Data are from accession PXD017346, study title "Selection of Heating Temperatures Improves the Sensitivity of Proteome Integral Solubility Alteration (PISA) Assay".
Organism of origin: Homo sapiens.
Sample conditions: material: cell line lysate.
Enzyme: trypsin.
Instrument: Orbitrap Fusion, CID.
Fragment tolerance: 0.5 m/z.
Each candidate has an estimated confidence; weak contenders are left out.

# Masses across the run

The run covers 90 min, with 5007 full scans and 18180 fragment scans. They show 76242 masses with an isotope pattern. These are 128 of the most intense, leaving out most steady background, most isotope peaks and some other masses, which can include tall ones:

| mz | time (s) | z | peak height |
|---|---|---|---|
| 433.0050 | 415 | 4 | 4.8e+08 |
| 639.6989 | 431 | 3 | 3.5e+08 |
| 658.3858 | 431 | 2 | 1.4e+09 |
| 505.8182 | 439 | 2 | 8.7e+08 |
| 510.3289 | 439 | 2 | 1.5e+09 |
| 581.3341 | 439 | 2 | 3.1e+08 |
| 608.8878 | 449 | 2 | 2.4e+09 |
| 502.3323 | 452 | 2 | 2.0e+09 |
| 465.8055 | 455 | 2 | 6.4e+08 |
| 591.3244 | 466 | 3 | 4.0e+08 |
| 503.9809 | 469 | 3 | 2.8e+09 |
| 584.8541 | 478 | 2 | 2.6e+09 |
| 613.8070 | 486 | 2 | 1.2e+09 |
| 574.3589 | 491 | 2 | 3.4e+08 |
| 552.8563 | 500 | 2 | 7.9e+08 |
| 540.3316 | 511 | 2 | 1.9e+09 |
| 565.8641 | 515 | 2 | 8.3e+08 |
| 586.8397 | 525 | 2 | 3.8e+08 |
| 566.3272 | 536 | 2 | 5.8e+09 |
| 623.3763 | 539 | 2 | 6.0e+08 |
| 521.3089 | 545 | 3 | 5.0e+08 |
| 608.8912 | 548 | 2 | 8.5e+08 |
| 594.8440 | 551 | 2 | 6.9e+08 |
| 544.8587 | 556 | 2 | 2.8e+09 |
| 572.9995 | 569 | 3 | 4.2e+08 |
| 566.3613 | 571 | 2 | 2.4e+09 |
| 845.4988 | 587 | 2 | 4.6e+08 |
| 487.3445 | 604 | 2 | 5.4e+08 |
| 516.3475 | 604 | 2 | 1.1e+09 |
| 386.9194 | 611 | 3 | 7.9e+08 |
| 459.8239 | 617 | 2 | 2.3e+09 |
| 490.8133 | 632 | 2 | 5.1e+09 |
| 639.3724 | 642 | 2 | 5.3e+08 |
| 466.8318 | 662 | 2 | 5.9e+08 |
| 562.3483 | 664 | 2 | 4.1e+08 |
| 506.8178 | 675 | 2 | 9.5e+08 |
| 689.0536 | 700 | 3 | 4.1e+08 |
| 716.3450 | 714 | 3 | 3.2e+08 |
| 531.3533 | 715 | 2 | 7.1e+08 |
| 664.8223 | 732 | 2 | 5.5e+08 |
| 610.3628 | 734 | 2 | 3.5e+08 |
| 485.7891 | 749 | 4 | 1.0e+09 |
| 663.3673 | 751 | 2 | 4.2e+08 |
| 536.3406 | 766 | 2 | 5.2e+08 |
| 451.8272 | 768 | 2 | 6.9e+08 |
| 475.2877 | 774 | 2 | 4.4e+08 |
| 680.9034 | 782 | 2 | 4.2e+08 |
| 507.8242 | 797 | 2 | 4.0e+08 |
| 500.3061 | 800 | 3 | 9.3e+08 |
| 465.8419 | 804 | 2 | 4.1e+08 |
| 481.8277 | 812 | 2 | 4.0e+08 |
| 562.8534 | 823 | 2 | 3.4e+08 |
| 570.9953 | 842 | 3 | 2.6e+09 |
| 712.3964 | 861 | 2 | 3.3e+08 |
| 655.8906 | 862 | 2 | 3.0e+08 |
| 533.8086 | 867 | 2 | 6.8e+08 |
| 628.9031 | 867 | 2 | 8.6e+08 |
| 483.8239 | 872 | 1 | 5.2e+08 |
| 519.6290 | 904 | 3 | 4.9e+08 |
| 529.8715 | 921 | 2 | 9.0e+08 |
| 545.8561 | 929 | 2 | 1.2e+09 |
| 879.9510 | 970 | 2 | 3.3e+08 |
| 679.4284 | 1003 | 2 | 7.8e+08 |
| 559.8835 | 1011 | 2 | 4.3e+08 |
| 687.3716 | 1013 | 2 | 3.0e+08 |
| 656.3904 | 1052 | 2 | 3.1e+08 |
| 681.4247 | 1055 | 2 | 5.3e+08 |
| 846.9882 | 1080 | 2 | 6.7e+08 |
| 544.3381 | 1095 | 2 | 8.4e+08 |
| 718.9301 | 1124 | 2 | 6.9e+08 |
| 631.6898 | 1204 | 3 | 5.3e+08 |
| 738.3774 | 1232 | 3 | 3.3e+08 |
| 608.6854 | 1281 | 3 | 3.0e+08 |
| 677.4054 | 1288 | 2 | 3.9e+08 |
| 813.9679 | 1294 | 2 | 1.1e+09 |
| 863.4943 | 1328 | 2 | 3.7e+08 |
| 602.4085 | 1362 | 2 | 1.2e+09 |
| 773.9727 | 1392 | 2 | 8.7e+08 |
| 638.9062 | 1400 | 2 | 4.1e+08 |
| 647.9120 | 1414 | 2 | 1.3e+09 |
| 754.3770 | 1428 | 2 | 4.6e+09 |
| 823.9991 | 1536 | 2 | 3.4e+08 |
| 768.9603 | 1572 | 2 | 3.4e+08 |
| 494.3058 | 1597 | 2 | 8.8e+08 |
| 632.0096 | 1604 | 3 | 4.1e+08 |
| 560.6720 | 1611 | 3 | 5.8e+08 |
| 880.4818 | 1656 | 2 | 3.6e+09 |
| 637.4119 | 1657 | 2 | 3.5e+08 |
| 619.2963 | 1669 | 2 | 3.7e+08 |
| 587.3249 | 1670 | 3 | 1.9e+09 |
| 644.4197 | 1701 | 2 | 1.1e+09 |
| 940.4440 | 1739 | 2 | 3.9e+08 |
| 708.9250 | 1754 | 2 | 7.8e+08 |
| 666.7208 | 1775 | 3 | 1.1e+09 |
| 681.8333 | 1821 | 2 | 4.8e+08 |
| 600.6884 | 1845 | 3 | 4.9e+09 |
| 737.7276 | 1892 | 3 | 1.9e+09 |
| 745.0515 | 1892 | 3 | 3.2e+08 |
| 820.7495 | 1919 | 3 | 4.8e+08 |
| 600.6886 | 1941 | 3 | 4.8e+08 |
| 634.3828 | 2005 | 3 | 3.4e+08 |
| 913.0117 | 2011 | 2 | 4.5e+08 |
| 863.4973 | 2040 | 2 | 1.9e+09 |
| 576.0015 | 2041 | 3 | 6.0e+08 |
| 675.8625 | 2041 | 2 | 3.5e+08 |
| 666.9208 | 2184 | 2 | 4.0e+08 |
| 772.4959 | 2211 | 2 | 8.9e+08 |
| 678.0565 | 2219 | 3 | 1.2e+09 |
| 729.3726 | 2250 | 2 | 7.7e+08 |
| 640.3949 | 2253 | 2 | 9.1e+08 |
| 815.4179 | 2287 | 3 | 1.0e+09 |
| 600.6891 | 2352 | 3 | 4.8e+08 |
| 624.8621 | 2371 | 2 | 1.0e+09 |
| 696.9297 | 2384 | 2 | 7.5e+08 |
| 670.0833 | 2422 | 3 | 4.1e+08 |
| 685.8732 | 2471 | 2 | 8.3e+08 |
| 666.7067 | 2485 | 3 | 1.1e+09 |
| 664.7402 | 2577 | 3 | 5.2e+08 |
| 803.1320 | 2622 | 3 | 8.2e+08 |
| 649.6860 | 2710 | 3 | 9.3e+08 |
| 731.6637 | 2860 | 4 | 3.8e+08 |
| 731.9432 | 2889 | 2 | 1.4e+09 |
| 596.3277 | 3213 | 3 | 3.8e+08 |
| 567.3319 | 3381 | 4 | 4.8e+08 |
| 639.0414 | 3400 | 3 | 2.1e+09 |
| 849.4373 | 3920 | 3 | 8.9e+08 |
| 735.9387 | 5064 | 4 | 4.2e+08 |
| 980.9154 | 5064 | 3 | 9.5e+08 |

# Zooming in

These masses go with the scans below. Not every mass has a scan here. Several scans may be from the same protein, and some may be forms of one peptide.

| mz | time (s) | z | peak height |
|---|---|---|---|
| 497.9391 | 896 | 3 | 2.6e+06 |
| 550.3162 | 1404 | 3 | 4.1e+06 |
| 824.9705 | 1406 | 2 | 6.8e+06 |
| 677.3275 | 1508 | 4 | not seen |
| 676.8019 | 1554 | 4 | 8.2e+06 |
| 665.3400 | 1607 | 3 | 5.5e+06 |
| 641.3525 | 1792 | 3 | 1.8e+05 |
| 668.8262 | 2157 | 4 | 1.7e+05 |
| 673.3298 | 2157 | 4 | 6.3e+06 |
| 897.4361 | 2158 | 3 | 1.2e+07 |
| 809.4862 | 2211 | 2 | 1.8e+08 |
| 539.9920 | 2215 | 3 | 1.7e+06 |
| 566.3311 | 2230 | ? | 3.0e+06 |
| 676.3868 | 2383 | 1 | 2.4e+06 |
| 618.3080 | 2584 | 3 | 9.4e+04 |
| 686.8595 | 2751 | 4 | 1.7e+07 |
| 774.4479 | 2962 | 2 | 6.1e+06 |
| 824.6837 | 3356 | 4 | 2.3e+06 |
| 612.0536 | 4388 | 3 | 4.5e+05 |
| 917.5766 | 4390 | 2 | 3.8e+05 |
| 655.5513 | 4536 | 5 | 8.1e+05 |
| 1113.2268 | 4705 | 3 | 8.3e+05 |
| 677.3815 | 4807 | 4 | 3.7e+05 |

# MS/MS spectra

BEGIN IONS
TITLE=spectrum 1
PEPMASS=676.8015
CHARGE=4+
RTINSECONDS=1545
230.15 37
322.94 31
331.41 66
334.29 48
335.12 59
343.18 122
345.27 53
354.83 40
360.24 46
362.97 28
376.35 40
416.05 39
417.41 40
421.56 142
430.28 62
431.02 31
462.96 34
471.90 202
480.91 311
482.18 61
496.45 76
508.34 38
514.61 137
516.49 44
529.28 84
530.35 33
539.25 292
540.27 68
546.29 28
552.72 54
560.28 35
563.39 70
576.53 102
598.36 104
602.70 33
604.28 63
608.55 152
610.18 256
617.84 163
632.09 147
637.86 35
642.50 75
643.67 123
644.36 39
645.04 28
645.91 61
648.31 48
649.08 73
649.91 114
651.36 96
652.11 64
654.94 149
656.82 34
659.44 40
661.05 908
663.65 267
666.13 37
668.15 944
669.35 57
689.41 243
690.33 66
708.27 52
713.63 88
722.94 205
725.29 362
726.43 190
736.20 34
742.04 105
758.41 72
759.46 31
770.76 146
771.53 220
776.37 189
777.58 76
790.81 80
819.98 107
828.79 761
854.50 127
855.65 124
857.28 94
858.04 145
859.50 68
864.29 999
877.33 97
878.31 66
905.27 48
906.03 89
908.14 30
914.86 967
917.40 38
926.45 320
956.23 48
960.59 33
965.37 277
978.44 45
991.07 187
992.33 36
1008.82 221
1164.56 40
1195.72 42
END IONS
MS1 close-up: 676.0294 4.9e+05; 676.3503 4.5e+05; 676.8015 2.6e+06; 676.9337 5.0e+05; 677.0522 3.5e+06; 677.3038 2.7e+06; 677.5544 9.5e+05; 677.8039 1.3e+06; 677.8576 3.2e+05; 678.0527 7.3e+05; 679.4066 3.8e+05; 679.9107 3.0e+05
Possible identities:
1. [+229.1629]-LWC[+57.0215]STTADYDRDHEWGFC[+57.0215]R (confident, 99%)
Protein: Cation-independent mannose-6-phosphate receptor (IGF2R, P11717)
Annotated peaks:
y2: 335.12
b1: 343.18
y9+++: 421.56
y3: 482.18
b2: 529.28
b2 iso1: 530.35
y4: 539.25
y4 iso1: 540.27
y13+++: 576.53
y14+++: 610.18
b13+++: 617.84
y9++: 632.09
y15+++: 643.67
b14+++: 661.05
y10++ or b3: 689.41
y5-NH3: 708.27
b15+++: 722.94
y5: 725.29
y5 iso1: 726.43
b4-H2O: 758.41
b4-H2O iso1: 759.46
y11++: 770.76
b4: 776.37
b11-H2O++ or b17+++: 790.81
y12++: 828.79
b12++: 857.28
y13++: 864.29
b5: 877.33
b5 iso1: 878.31
y14++: 914.86
y15++: 965.37
b6: 978.44
y16++: 1008.82
b8: 1164.56

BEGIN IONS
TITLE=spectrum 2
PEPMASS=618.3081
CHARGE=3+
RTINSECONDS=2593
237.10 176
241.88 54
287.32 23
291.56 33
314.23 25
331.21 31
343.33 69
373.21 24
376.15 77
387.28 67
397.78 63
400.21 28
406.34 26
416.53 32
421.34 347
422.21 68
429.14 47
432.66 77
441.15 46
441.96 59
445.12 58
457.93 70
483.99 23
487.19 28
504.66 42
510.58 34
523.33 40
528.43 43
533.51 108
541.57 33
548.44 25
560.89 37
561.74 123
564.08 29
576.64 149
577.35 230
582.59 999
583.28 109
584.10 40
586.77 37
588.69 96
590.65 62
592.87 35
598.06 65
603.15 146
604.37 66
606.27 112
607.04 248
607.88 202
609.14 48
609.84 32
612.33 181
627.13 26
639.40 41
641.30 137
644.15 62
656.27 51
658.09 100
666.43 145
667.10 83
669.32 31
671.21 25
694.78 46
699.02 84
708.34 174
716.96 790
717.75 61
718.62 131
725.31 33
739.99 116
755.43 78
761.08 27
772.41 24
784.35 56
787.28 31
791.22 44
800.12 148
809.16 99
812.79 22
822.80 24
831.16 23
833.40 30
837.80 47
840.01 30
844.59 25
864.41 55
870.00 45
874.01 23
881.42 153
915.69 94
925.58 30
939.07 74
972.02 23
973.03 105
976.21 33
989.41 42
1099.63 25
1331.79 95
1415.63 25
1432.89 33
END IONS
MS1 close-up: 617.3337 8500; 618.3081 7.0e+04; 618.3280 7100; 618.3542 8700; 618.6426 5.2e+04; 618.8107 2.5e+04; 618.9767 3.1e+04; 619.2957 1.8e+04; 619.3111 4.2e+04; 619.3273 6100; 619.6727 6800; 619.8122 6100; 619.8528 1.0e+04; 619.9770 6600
Possible identities:
1. [+229.1629]-LQGINC[+57.0215]GPDFTPSFA (probable, 90%)
Protein: Eukaryotic translation initiation factor 4 gamma 1 (EIF4G1, Q04637)
Annotated peaks:
y2: 237.10
b1: 343.33
y4: 421.34
y4 iso1: 422.21
b3: 528.43
p-H2O+++: 612.33
b4: 641.30
b10++: 666.43
y6: 669.32
b11-H2O++ or b11-NH3++: 708.34
b11++: 716.96
b5: 755.43
y7: 784.35
b13-H2O++: 800.12
b13++: 809.16
y8: 881.42
b6: 915.69
b10: 1331.79

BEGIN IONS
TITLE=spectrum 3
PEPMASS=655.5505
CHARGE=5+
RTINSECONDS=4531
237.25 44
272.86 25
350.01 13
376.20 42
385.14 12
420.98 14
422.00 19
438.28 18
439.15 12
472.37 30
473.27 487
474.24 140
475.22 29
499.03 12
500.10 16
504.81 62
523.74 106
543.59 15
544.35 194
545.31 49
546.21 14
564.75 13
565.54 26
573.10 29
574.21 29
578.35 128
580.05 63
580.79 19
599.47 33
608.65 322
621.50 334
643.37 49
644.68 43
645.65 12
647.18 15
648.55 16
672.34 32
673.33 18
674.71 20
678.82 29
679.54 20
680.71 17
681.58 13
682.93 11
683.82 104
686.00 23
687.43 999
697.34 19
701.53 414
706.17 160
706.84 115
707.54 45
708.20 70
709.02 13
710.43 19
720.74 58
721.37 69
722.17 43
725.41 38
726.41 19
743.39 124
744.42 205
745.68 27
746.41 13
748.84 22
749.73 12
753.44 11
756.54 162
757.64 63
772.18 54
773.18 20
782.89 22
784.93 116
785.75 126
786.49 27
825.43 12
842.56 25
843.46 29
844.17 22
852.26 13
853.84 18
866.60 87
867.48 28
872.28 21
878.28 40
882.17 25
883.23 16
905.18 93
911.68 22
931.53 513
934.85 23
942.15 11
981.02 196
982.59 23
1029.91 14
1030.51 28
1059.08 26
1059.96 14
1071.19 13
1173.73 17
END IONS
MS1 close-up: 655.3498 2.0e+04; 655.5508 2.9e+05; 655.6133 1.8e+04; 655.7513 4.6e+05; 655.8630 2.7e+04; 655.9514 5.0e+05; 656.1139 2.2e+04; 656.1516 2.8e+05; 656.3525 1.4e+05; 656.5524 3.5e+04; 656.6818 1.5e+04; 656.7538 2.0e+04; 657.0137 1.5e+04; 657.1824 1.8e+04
Possible identities:
1. [+229.1629]-DGHFALEELAQAGYEVVGLDWTVAPK[+229.1629] (confident, 99%)
Protein: Uroporphyrinogen decarboxylase (UROD, P06132)
Annotated peaks:
y1: 376.20
y2: 473.27
y2 iso1: 474.24
y3: 544.35
y3 iso1: 545.31
y9++: 608.65
b9++: 621.50
y4: 643.37
y5: 744.42
b12++: 756.54
b13++: 784.93
b14++: 866.60
y14++: 882.17

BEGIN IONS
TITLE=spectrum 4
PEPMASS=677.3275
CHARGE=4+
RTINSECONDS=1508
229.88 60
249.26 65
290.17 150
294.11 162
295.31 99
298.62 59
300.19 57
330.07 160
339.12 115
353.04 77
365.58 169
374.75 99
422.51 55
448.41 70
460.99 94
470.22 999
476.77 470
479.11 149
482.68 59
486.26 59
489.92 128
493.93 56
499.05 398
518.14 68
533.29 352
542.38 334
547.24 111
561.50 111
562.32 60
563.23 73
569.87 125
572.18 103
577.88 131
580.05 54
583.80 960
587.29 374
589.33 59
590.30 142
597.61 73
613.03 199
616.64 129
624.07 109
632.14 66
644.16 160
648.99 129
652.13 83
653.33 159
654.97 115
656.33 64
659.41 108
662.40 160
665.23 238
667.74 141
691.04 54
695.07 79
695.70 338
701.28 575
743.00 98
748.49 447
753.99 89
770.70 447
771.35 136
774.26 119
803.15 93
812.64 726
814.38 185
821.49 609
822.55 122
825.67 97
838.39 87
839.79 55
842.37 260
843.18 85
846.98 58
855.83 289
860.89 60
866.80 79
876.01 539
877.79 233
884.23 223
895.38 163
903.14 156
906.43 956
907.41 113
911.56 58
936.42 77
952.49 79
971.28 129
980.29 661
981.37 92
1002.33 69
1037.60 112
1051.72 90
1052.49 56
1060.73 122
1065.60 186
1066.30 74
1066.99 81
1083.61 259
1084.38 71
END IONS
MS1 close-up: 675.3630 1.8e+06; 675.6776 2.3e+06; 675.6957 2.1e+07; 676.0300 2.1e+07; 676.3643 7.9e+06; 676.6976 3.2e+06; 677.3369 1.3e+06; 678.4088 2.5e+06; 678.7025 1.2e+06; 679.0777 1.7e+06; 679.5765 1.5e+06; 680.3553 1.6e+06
Possible identities:
1. [+229.1629]-NVM[+15.9949]SAFGLTDDQVSGPPSAPAEDR (confident, 99%)
Protein: Protein TFG (TFG, Q92734)
Annotated peaks:
y2: 290.17
y9++: 470.22
y10++: 499.05
y11++: 542.38
y5: 587.29
b3: 590.30
b4-H2O: 659.41
b5: 748.49
y15++: 770.70
b13++: 812.64
y16++: 821.49
y8: 842.37
y8 iso1: 843.18
b14-H2O++: 846.98
b6: 895.38
y18++: 906.43
b7: 952.49
y19++: 980.29
b19-H2O++: 1051.72
b19++: 1060.73
b8: 1065.60
y11: 1083.61

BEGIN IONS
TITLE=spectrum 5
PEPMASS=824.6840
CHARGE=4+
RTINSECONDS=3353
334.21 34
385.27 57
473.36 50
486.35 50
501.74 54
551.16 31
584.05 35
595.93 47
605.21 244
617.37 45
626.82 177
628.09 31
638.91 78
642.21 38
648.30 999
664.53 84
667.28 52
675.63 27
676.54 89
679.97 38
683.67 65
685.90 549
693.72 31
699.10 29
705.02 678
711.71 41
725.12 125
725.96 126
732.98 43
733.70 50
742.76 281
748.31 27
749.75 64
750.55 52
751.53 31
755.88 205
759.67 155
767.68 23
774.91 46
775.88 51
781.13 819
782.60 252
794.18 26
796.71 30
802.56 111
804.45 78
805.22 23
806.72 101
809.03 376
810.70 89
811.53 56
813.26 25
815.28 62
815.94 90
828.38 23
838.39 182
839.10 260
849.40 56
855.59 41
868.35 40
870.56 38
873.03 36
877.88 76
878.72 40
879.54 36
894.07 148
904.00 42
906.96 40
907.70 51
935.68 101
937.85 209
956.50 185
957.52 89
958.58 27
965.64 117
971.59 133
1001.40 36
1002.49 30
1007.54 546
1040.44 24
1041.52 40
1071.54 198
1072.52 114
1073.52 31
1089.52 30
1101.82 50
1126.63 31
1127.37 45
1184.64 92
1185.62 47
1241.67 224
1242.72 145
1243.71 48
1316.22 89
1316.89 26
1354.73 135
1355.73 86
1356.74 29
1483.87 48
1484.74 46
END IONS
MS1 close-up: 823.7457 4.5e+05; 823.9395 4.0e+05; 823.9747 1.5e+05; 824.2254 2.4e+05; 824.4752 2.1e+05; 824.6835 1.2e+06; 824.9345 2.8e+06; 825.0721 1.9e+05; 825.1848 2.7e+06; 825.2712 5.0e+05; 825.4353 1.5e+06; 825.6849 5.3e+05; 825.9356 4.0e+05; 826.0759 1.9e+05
Possible identities:
1. [+229.1629]-GRPNTM[+15.9949]NNYGVLLHELGLDEPLMTPLR (confident, 99%)
Protein: 2-oxoglutarate and iron-dependent oxygenase domain-containing protein 2 (OGFOD2, Q6N063)
Annotated peaks:
y3: 385.27
y4: 486.35
b14+++: 605.21
y5: 617.37
b15+++: 648.30
b16+++: 685.90
b17+++: 705.02
y13++ or b18+++: 742.76
b19+++: 781.13
b13++: 838.39
b22+++: 894.07
b14++: 906.96
b23+++: 937.85
y8: 956.50
y8 iso1: 957.52
b15++: 971.59
y9: 1071.54
y9 iso1: 1072.52
y10: 1184.64
y10 iso1: 1185.62
y11: 1241.67
y11 iso1: 1242.72
y12: 1354.73
y12 iso1: 1355.73
y13: 1483.87
y13 iso1: 1484.74

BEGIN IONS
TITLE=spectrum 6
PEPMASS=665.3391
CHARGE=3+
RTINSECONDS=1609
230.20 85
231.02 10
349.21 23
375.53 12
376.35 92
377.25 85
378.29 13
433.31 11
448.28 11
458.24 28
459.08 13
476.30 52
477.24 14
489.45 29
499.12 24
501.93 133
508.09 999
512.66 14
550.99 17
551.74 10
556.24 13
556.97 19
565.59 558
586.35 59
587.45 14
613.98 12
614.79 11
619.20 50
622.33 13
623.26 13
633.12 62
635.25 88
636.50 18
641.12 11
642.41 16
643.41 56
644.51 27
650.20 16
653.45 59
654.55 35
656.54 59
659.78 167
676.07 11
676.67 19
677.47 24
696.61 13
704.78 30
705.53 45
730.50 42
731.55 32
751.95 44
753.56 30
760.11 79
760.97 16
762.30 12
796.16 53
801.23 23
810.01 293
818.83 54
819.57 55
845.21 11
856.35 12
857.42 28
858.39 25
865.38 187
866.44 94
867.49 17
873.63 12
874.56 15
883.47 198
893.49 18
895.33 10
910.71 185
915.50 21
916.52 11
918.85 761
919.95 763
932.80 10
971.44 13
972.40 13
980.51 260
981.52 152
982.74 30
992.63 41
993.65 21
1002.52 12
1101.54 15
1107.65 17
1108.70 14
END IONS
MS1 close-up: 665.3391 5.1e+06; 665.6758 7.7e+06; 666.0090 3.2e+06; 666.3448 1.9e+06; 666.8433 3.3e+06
Possible identities:
1. [+229.1629]-FVC[+57.0215]NDDVYSGPLK[+229.1629], carrying a sodium ion in place of a proton (+21.982 Da) at an undetermined site (probable, 90%)
Protein: Cation-independent mannose-6-phosphate receptor (IGF2R, P11717)
Annotated peaks:
a1: 349.21
y1: 376.35
b2-H2O: 458.24
b2: 476.30
b2 iso1: 477.24
y2: 489.45
b6++: 501.93
y8++: 565.59
y3: 586.35
y3 iso1: 587.45
y4: 643.41
y4 iso1: 644.51
b10++: 704.78
y5: 730.50
b11++: 753.56
b12++: 810.01
b5: 865.38
b5 iso1: 866.44
y7: 992.63
y7 iso1: 993.65

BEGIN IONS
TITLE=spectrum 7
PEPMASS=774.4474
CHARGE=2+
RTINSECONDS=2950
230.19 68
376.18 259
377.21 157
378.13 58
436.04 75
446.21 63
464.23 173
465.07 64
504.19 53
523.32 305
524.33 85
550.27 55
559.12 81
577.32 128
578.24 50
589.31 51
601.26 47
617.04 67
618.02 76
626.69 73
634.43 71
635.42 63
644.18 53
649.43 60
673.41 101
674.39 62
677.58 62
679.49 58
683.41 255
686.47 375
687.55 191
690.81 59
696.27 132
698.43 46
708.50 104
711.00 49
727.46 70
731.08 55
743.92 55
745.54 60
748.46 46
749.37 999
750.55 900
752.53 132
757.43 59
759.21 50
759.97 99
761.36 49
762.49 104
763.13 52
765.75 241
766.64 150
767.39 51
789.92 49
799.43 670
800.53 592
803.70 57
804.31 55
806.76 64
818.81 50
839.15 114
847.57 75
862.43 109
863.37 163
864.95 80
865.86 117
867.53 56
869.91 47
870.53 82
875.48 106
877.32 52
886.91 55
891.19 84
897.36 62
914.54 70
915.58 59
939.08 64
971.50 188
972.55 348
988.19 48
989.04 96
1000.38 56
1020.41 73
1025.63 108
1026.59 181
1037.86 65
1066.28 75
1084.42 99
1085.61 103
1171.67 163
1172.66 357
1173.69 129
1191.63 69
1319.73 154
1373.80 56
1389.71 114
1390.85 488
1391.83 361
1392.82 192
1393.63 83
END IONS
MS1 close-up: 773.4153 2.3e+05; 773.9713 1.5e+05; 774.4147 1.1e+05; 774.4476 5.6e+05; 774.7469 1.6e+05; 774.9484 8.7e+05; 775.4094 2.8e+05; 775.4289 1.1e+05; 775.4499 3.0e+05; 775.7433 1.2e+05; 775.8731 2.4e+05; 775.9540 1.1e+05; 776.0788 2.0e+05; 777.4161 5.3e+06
Possible identities:
1. [+229.1629]-FSLGDIYFK[+229.1629] (confident, 99%)
Protein: Cation-independent mannose-6-phosphate receptor (IGF2R, P11717)
Annotated peaks:
y1: 376.18
b1: 377.21
b2-H2O: 446.21
b2: 464.23
b2 iso1: 465.07
y2: 523.32
y2 iso1: 524.33
b3: 577.32
b3 iso1: 578.24
b4: 634.43
y3: 686.47
y3 iso1: 687.55
b5: 749.37
p-H2O++: 765.75
y4: 799.43
b6: 862.43
y5-NH3: 897.36
y5: 914.54
y6: 971.50
b7: 1025.63
y8: 1171.67
b8: 1172.66
b8 iso1: 1173.69

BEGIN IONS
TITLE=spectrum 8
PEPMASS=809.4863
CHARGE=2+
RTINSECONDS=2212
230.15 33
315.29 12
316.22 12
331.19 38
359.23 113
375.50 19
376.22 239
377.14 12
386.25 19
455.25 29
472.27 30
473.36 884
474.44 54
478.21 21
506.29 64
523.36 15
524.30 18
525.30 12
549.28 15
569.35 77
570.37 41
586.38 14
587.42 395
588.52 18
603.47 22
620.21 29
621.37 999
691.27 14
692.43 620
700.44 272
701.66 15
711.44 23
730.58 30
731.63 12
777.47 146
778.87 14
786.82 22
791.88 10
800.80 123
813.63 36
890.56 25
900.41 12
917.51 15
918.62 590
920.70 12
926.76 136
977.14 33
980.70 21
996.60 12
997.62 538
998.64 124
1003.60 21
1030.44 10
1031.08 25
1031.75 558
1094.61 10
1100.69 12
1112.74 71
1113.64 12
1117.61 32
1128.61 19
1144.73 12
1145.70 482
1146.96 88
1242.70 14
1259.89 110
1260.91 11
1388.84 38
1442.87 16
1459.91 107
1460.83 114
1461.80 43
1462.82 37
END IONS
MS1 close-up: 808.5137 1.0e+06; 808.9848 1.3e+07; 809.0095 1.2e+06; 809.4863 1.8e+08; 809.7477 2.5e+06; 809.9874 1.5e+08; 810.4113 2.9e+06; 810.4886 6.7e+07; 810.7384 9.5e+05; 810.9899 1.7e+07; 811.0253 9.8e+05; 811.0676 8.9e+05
Possible identities:
1. [+229.1629]-EFDAILINPK[+229.1629] (confident, 99%)
Protein: Guanine deaminase (GDA, Q9Y2T3)
Annotated peaks:
a1: 331.19
b1: 359.23
y1: 376.22
y1 iso1: 377.14
y2: 473.36
y2 iso1: 474.44
a2: 478.21
b2: 506.29
y3-H2O: 569.35
y3: 587.42
y3 iso1: 588.52
b3-H2O: 603.47
b3: 621.37
b4: 692.43
y4: 700.44
a5: 777.47
p-H2O++: 800.80
y5: 813.63
a6: 890.56
b6: 918.62
y6: 926.76
y7-NH3: 980.70
y7: 997.62
y7 iso1: 998.64
a7: 1003.60
b7: 1031.75
y8: 1112.74
y8 iso1: 1113.64
a8: 1117.61
b8: 1145.70
y9: 1259.89
y9 iso1: 1260.91

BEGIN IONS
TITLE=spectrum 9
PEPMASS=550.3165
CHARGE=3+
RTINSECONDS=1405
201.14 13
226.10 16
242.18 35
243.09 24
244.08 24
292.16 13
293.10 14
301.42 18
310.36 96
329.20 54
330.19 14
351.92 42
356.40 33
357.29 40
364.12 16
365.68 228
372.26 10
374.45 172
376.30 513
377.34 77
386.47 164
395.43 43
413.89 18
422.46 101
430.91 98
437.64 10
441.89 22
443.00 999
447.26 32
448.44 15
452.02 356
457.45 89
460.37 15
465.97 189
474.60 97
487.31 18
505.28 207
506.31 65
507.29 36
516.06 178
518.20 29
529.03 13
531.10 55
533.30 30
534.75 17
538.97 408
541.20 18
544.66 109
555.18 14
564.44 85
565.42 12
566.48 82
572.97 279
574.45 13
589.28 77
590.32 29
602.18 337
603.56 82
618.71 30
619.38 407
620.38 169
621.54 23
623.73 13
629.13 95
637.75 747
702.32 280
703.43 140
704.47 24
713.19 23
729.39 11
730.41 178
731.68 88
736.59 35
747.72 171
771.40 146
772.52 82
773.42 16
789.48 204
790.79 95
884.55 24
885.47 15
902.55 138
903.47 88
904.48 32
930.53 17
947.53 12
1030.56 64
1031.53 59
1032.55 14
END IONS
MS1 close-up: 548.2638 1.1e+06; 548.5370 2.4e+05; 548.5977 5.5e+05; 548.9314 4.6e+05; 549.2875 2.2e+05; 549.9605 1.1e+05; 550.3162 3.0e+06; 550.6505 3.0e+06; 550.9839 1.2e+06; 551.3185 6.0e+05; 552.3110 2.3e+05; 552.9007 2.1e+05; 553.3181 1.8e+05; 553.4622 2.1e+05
Possible identities:
1. [+229.1629]-MEVISLQNEK[+229.1629] (confident, 99%)
Protein: DNA repair protein RAD50 (RAD50, Q92878)
Annotated peaks:
y3++: 310.36
y4++: 374.45
y1: 376.30
y1 iso1: 377.34
b5-H2O++: 386.47
b5++: 395.43
y5++: 430.91
b6-H2O++: 443.00
b6++: 452.02
y6++: 474.60
y2: 505.28
y2 iso1: 506.31
b7++: 516.06
y7++: 531.10
p-H2O+++: 544.66
b8++: 572.97
b3: 589.28
b3 iso1: 590.32
y3: 619.38
y3 iso1: 620.38
b9++: 637.75
b4: 702.32
b4 iso1: 703.43
y4-NH3: 730.41
b5-H2O: 771.40
b5-H2O iso1: 772.52
b5: 789.48
b6-H2O: 884.55
b6-H2O iso1: 885.47
b6: 902.55
b6 iso1: 903.47
y6: 947.53
b7: 1030.56

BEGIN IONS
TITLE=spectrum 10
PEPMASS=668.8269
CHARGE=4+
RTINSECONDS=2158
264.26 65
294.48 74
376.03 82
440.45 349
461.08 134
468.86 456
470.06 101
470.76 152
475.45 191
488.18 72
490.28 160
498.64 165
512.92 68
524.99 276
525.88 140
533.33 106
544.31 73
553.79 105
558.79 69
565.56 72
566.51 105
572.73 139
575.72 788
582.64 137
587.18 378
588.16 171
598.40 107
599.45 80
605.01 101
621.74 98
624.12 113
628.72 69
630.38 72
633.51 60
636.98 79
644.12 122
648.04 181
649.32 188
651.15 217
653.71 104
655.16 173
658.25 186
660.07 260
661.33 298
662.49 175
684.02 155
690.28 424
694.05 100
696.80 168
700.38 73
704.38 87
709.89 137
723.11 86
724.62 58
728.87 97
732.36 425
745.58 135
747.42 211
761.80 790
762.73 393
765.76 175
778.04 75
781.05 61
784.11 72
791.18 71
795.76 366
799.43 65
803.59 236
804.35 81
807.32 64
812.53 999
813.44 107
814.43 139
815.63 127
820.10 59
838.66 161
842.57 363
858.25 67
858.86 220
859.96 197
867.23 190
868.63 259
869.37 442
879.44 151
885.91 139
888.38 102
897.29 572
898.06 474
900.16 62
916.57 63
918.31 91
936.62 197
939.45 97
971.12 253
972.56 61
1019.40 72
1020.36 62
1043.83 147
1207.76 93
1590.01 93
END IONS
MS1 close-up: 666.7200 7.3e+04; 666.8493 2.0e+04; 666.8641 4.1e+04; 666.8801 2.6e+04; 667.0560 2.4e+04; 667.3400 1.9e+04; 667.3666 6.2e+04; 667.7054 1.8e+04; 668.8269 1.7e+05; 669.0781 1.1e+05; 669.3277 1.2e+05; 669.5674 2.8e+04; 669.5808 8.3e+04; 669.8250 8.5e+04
Relative to scan 4, the neutral mass is about 34.00 Da lighter. The peaks in common include that scan's y5 and y8. Shifted by that mass, divided by the ion's charge: that scan's b19++ to 1043.83.
Possible identities:
1. [+229.1629]-NVMSAFGLTDDQVS[-18.0106]GPPSAPAEDR (likely, 75%)
2. [+229.1629]-NVMSAFGLTDD[-18.0106]QVSGPPSAPAEDR (unlikely, 10%)
Protein: Protein TFG (TFG, Q92734)
Annotated peaks, assuming the first:
b6++: 440.45
b7++: 468.86
y4: 490.28
y11++: 533.33
y12++: 582.64
y5: 587.18
y5 iso1: 588.16
y6: 658.25
b4: 661.33
y14++ or a5: 704.38
b5: 732.36
y15++: 761.80
b13-H2O++: 795.76
y16++: 812.53
y8: 842.57
y17++: 869.37
b6: 879.44
y18++: 897.29
b7: 936.62
y9: 939.45
y19++: 971.12
b19++: 1043.83

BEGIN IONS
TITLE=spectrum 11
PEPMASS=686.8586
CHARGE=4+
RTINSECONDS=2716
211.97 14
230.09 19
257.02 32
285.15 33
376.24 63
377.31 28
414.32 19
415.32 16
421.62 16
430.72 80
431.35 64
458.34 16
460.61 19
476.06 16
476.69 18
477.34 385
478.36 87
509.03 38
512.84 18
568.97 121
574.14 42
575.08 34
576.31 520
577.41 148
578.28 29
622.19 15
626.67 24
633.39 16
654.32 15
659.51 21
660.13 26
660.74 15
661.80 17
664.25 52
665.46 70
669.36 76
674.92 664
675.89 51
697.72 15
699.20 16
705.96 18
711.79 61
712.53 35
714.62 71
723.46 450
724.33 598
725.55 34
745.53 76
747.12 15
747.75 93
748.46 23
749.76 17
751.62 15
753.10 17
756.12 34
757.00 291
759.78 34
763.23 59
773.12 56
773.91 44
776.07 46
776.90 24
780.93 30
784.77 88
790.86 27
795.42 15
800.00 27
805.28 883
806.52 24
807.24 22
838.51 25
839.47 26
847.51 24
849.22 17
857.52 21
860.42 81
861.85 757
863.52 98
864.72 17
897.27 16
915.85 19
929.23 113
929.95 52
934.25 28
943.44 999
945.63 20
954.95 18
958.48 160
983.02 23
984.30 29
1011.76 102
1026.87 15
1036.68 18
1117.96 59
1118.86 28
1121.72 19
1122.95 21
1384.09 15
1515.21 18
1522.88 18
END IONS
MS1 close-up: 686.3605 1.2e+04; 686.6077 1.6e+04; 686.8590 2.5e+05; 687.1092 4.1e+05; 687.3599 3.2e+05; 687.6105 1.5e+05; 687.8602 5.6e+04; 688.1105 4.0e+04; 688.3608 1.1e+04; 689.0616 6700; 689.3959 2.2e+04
Possible identities:
1. [+229.1629]-VEQC[+57.0215]RDEYLADLYHFVTK[+229.1629] (confident, 99%)
Protein: Bargin (BARGIN, Q6ZT62) (or a close relative)
Annotated peaks:
y1: 376.24
y5++: 430.72
y2: 477.34
y2 iso1: 478.36
y7++: 568.97
y3: 576.31
y3 iso1: 577.41
b14+++: 674.92
b9++: 711.79
y4: 723.46
b10++: 747.75
b16+++: 757.00
b17-H2O+++ or b17-NH3+++: 784.77
y11++: 800.00
b11++: 805.28
y5: 860.42
b12++: 861.85
b13++: 943.44
b14++: 1011.76

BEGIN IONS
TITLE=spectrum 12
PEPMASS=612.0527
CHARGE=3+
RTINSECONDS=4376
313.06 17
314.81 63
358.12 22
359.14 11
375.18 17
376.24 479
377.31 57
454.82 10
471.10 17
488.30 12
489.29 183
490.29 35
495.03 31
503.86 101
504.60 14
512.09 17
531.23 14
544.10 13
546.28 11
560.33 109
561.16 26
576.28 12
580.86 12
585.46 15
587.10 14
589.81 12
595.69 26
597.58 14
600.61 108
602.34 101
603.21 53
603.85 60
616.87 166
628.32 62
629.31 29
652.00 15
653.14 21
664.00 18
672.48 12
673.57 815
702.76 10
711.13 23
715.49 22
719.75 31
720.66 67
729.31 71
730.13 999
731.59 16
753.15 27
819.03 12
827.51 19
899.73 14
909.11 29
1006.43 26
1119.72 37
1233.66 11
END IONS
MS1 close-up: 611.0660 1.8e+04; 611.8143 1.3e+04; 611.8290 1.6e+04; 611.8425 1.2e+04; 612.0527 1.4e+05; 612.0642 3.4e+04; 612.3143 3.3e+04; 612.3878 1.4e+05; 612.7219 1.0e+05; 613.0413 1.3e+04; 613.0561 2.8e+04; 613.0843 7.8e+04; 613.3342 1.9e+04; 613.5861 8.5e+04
Possible identities:
1. [+229.1629]-SVQSDFLLIILK[+229.1629] (confident, 99%)
Protein: ATP-dependent RNA helicase DHX29 (DHX29, Q7Z478)
Annotated peaks:
y1: 376.24
y1 iso1: 377.31
y2: 489.29
y2 iso1: 490.29
b7++: 503.86
b8++: 560.33
y3: 602.34
y3 iso1: 603.21
b9++: 616.87
b10++: 673.57
y4: 715.49
b5-NH3: 729.31
b11++: 730.13
b7: 1006.43
b8: 1119.72

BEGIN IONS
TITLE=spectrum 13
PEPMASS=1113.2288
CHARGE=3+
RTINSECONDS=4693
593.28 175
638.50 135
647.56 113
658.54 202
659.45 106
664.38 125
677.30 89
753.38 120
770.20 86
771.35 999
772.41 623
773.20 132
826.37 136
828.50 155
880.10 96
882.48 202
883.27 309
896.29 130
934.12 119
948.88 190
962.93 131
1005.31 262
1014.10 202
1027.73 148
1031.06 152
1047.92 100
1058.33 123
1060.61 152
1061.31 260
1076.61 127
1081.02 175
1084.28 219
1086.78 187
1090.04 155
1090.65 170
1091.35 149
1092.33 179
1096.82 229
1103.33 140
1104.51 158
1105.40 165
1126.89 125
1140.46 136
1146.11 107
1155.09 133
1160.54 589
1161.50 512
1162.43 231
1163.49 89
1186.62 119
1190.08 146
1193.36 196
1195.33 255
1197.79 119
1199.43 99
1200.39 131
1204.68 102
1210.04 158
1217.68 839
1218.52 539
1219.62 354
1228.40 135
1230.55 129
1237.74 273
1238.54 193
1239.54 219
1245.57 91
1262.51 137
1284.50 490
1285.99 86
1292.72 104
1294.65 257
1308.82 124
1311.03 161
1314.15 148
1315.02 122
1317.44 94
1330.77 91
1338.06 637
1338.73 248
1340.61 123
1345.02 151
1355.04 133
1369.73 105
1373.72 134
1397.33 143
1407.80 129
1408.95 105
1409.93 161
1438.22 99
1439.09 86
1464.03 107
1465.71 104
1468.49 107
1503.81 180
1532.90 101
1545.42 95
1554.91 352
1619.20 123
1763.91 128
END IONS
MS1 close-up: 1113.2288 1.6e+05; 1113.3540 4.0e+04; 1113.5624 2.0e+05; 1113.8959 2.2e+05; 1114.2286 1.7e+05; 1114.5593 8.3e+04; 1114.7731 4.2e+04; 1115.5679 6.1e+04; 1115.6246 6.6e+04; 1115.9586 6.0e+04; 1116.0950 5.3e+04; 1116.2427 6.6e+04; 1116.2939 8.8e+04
Possible identities:
1. [+229.1629]-LAEDLPPNTLDELIDELGGPENVAEMTGR (probable, 90%)
Protein: Protein strawberry notch homolog 1 (SBNO1, A3KN83)
Annotated peaks:
y5: 593.28
b4: 658.54
b4 iso1: 659.45
y6: 664.38
b5: 771.35
b5 iso1: 772.41
b14++: 882.48
b17++: 1061.31
y11: 1160.54
y11 iso1: 1161.50
y12: 1217.68
y12 iso1: 1218.52
y24++: 1284.50
y13: 1330.77
b23++: 1338.06
y25++: 1340.61
b14: 1763.91

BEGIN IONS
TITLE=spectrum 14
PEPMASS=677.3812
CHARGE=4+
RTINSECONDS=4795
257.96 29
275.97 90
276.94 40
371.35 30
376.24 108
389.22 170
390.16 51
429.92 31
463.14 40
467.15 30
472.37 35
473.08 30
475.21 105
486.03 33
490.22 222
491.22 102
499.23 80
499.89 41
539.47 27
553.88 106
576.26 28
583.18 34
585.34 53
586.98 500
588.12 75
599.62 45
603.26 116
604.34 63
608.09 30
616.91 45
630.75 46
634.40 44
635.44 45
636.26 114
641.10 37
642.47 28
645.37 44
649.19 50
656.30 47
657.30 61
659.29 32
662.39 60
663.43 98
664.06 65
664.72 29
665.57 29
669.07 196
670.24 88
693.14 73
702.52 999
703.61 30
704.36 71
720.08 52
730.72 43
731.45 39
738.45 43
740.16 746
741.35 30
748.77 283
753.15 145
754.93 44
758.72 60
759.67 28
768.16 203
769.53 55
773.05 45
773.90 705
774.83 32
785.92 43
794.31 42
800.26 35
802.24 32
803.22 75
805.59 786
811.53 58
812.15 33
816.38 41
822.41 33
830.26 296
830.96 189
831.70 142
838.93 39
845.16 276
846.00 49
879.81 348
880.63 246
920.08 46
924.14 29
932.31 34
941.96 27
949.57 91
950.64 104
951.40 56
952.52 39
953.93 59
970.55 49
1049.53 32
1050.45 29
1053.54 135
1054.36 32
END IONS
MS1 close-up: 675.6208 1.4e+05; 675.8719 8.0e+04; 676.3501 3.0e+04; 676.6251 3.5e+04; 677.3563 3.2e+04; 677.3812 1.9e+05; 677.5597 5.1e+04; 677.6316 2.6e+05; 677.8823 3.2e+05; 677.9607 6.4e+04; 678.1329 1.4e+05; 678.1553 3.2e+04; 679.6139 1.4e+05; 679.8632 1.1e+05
Possible identities:
1. [+229.1629]-LRDPEVVASELGYVFQAITLTR (confident, 99%)
Protein: Uroporphyrinogen decarboxylase (UROD, P06132)
Annotated peaks:
y2: 275.97
y3: 389.22
y3 iso1: 390.16
y8++: 475.21
y4: 490.22
b2: 499.23
y5: 603.26
b10++: 663.43
b12++: 748.77
b13++: 830.26
b14++: 879.81
y8: 949.57

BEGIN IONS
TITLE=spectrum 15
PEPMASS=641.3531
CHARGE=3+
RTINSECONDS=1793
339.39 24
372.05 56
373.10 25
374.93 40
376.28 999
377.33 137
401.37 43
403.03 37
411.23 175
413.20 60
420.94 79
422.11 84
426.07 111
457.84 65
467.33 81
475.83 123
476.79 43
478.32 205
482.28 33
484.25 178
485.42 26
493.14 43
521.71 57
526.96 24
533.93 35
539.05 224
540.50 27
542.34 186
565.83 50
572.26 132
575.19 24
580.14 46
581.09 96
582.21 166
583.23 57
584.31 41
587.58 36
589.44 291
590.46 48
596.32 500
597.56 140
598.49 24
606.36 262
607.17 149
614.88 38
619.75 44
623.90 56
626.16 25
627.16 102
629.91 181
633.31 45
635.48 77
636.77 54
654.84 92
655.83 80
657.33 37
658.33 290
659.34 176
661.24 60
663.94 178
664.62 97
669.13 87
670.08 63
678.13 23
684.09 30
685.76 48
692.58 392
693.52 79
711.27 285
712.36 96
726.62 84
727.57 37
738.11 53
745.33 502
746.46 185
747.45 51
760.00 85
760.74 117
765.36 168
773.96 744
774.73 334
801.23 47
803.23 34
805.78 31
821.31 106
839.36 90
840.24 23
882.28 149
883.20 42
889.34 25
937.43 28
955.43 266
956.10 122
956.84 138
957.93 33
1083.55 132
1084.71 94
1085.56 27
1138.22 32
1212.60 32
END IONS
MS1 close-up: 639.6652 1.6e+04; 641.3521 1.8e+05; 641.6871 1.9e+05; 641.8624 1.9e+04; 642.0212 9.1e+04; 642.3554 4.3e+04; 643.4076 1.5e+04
Possible identities:
1. [+229.1629]-ELWSPIQQDGYK[+229.1629] (confident, 99%)
Protein: Isoform 2 of MRN complex-interacting protein (MRNIP, Q6NTE8-2)
Annotated peaks:
y1: 376.28
y1 iso1: 377.33
b6++: 478.32
y6++: 484.25
b7++: 542.34
y8++: 589.44
y3: 596.32
b8++: 606.36
b9-H2O++: 654.84
b3: 658.33
b9++: 663.94
b10++: 692.58
y4: 711.27
y4 iso1: 712.36
b4: 745.33
b4 iso1: 746.46
b11++: 773.96
y5: 839.36
y5 iso1: 840.24
b6-H2O: 937.43
b6: 955.43
b7: 1083.55
b7 iso1: 1084.71

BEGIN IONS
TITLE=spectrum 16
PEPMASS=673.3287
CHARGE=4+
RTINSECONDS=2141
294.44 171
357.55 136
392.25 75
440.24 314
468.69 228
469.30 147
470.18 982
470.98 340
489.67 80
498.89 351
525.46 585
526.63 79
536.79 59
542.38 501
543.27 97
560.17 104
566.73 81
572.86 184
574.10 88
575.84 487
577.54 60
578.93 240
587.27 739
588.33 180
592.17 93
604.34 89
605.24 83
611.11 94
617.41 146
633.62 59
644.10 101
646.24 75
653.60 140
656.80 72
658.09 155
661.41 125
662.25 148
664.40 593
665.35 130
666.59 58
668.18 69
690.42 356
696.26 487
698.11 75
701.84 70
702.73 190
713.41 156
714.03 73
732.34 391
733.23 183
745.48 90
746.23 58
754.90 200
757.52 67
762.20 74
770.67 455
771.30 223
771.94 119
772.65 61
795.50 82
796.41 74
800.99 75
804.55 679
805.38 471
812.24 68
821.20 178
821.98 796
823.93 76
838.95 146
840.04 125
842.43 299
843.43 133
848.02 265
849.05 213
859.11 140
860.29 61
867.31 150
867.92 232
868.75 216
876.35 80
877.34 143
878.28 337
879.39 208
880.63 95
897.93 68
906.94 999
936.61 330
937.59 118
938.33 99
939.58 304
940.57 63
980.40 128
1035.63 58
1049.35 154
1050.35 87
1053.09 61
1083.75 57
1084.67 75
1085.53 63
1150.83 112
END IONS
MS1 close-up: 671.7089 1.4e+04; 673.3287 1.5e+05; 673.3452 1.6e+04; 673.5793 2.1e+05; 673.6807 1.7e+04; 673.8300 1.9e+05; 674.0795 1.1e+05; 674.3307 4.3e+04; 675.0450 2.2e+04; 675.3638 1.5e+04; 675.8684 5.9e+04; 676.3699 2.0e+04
Against scan 4, the neutral mass is about 16.00 Da lighter. The peaks in common include scan 4's y5, y8, y10++, y11++ and y15++. Shifted by that mass, divided by the ion's charge: scan 4's b5 to 732.34, b7 to 936.61, b13++ to 804.55.
Possible identities:
1. [+229.1629]-NVMSAFGLTDDQVSGPPSAPAEDR (confident, 99%)
Protein: Protein TFG (TFG, Q92734)
Annotated peaks:
y10++: 498.89
y11++: 542.38
y5: 587.27
y5 iso1: 588.33
y12++: 592.17
b4: 661.41
y14++: 713.41
b5: 732.34
b5 iso1: 733.23
y7: 745.48
b12++: 754.90
y15++: 770.67
b13++: 804.55
y8: 842.43
y8 iso1: 843.43
b14++: 848.02
y17++: 878.28
b7: 936.61
b7 iso1: 937.59
y9: 939.58
y9 iso1: 940.57
b9: 1150.83

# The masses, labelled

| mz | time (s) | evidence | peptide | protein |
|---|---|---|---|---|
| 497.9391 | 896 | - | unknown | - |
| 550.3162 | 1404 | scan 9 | [+229.1629]-MEVISLQNEK[+229.1629] | RAD50 |
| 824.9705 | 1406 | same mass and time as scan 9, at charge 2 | [+229.1629]-MEVISLQNEK[+229.1629] | RAD50 |
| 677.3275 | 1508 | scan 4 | [+229.1629]-NVM[+15.9949]SAFGLTDDQVSGPPSAPAEDR | TFG |
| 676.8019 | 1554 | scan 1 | [+229.1629]-LWC[+57.0215]STTADYDRDHEWGFC[+57.0215]R | IGF2R |
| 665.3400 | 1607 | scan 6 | [+229.1629]-FVC[+57.0215]NDDVYSGPLK[+229.1629] + a sodium ion in place of a proton (+21.982 Da) (site open) | IGF2R |
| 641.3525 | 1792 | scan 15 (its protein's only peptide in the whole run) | [+229.1629]-ELWSPIQQDGYK[+229.1629] | MRNIP (rests on one peptide) |
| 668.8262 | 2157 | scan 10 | [+229.1629]-NVMSAFGLTDDQVS[-18.0106]GPPSAPAEDR (site uncertain) | TFG |
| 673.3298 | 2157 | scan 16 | [+229.1629]-NVMSAFGLTDDQVSGPPSAPAEDR | TFG |
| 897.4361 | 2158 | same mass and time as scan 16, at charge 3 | [+229.1629]-NVMSAFGLTDDQVSGPPSAPAEDR | TFG |
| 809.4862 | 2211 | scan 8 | [+229.1629]-EFDAILINPK[+229.1629] | GDA |
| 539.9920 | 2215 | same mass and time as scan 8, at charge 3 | [+229.1629]-EFDAILINPK[+229.1629] | GDA |
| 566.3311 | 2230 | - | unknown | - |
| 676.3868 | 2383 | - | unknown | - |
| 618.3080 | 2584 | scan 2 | [+229.1629]-LQGINC[+57.0215]GPDFTPSFA | EIF4G1 |
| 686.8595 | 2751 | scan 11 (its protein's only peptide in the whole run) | [+229.1629]-VEQC[+57.0215]RDEYLADLYHFVTK[+229.1629] | BARGIN (or a close relative) (rests on one peptide) |
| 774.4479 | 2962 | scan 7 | [+229.1629]-FSLGDIYFK[+229.1629] | IGF2R |
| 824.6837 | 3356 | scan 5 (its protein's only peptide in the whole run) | [+229.1629]-GRPNTM[+15.9949]NNYGVLLHELGLDEPLMTPLR | OGFOD2 (rests on one peptide) |
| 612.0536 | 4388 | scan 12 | [+229.1629]-SVQSDFLLIILK[+229.1629] | DHX29 |
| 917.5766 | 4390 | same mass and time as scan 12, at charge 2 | [+229.1629]-SVQSDFLLIILK[+229.1629] | DHX29 |
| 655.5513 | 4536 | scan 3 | [+229.1629]-DGHFALEELAQAGYEVVGLDWTVAPK[+229.1629] | UROD |
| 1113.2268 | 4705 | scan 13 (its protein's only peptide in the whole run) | [+229.1629]-LAEDLPPNTLDELIDELGGPENVAEMTGR | SBNO1 (rests on one peptide) |
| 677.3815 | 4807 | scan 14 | [+229.1629]-LRDPEVVASELGYVFQAITLTR | UROD |

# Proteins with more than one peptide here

- Scans 1, 6 and 7: 3 peptides of Cation-independent mannose-6-phosphate receptor (IGF2R, P11717). These scans cover residues 1040-1052, 1925-1943 and 2148-2156 of its 2491 residues.
- Scans 3 and 14: 2 peptides of Uroporphyrinogen decarboxylase (UROD, P06132). These scans cover residues 121-142 and 264-289 of its 367 residues.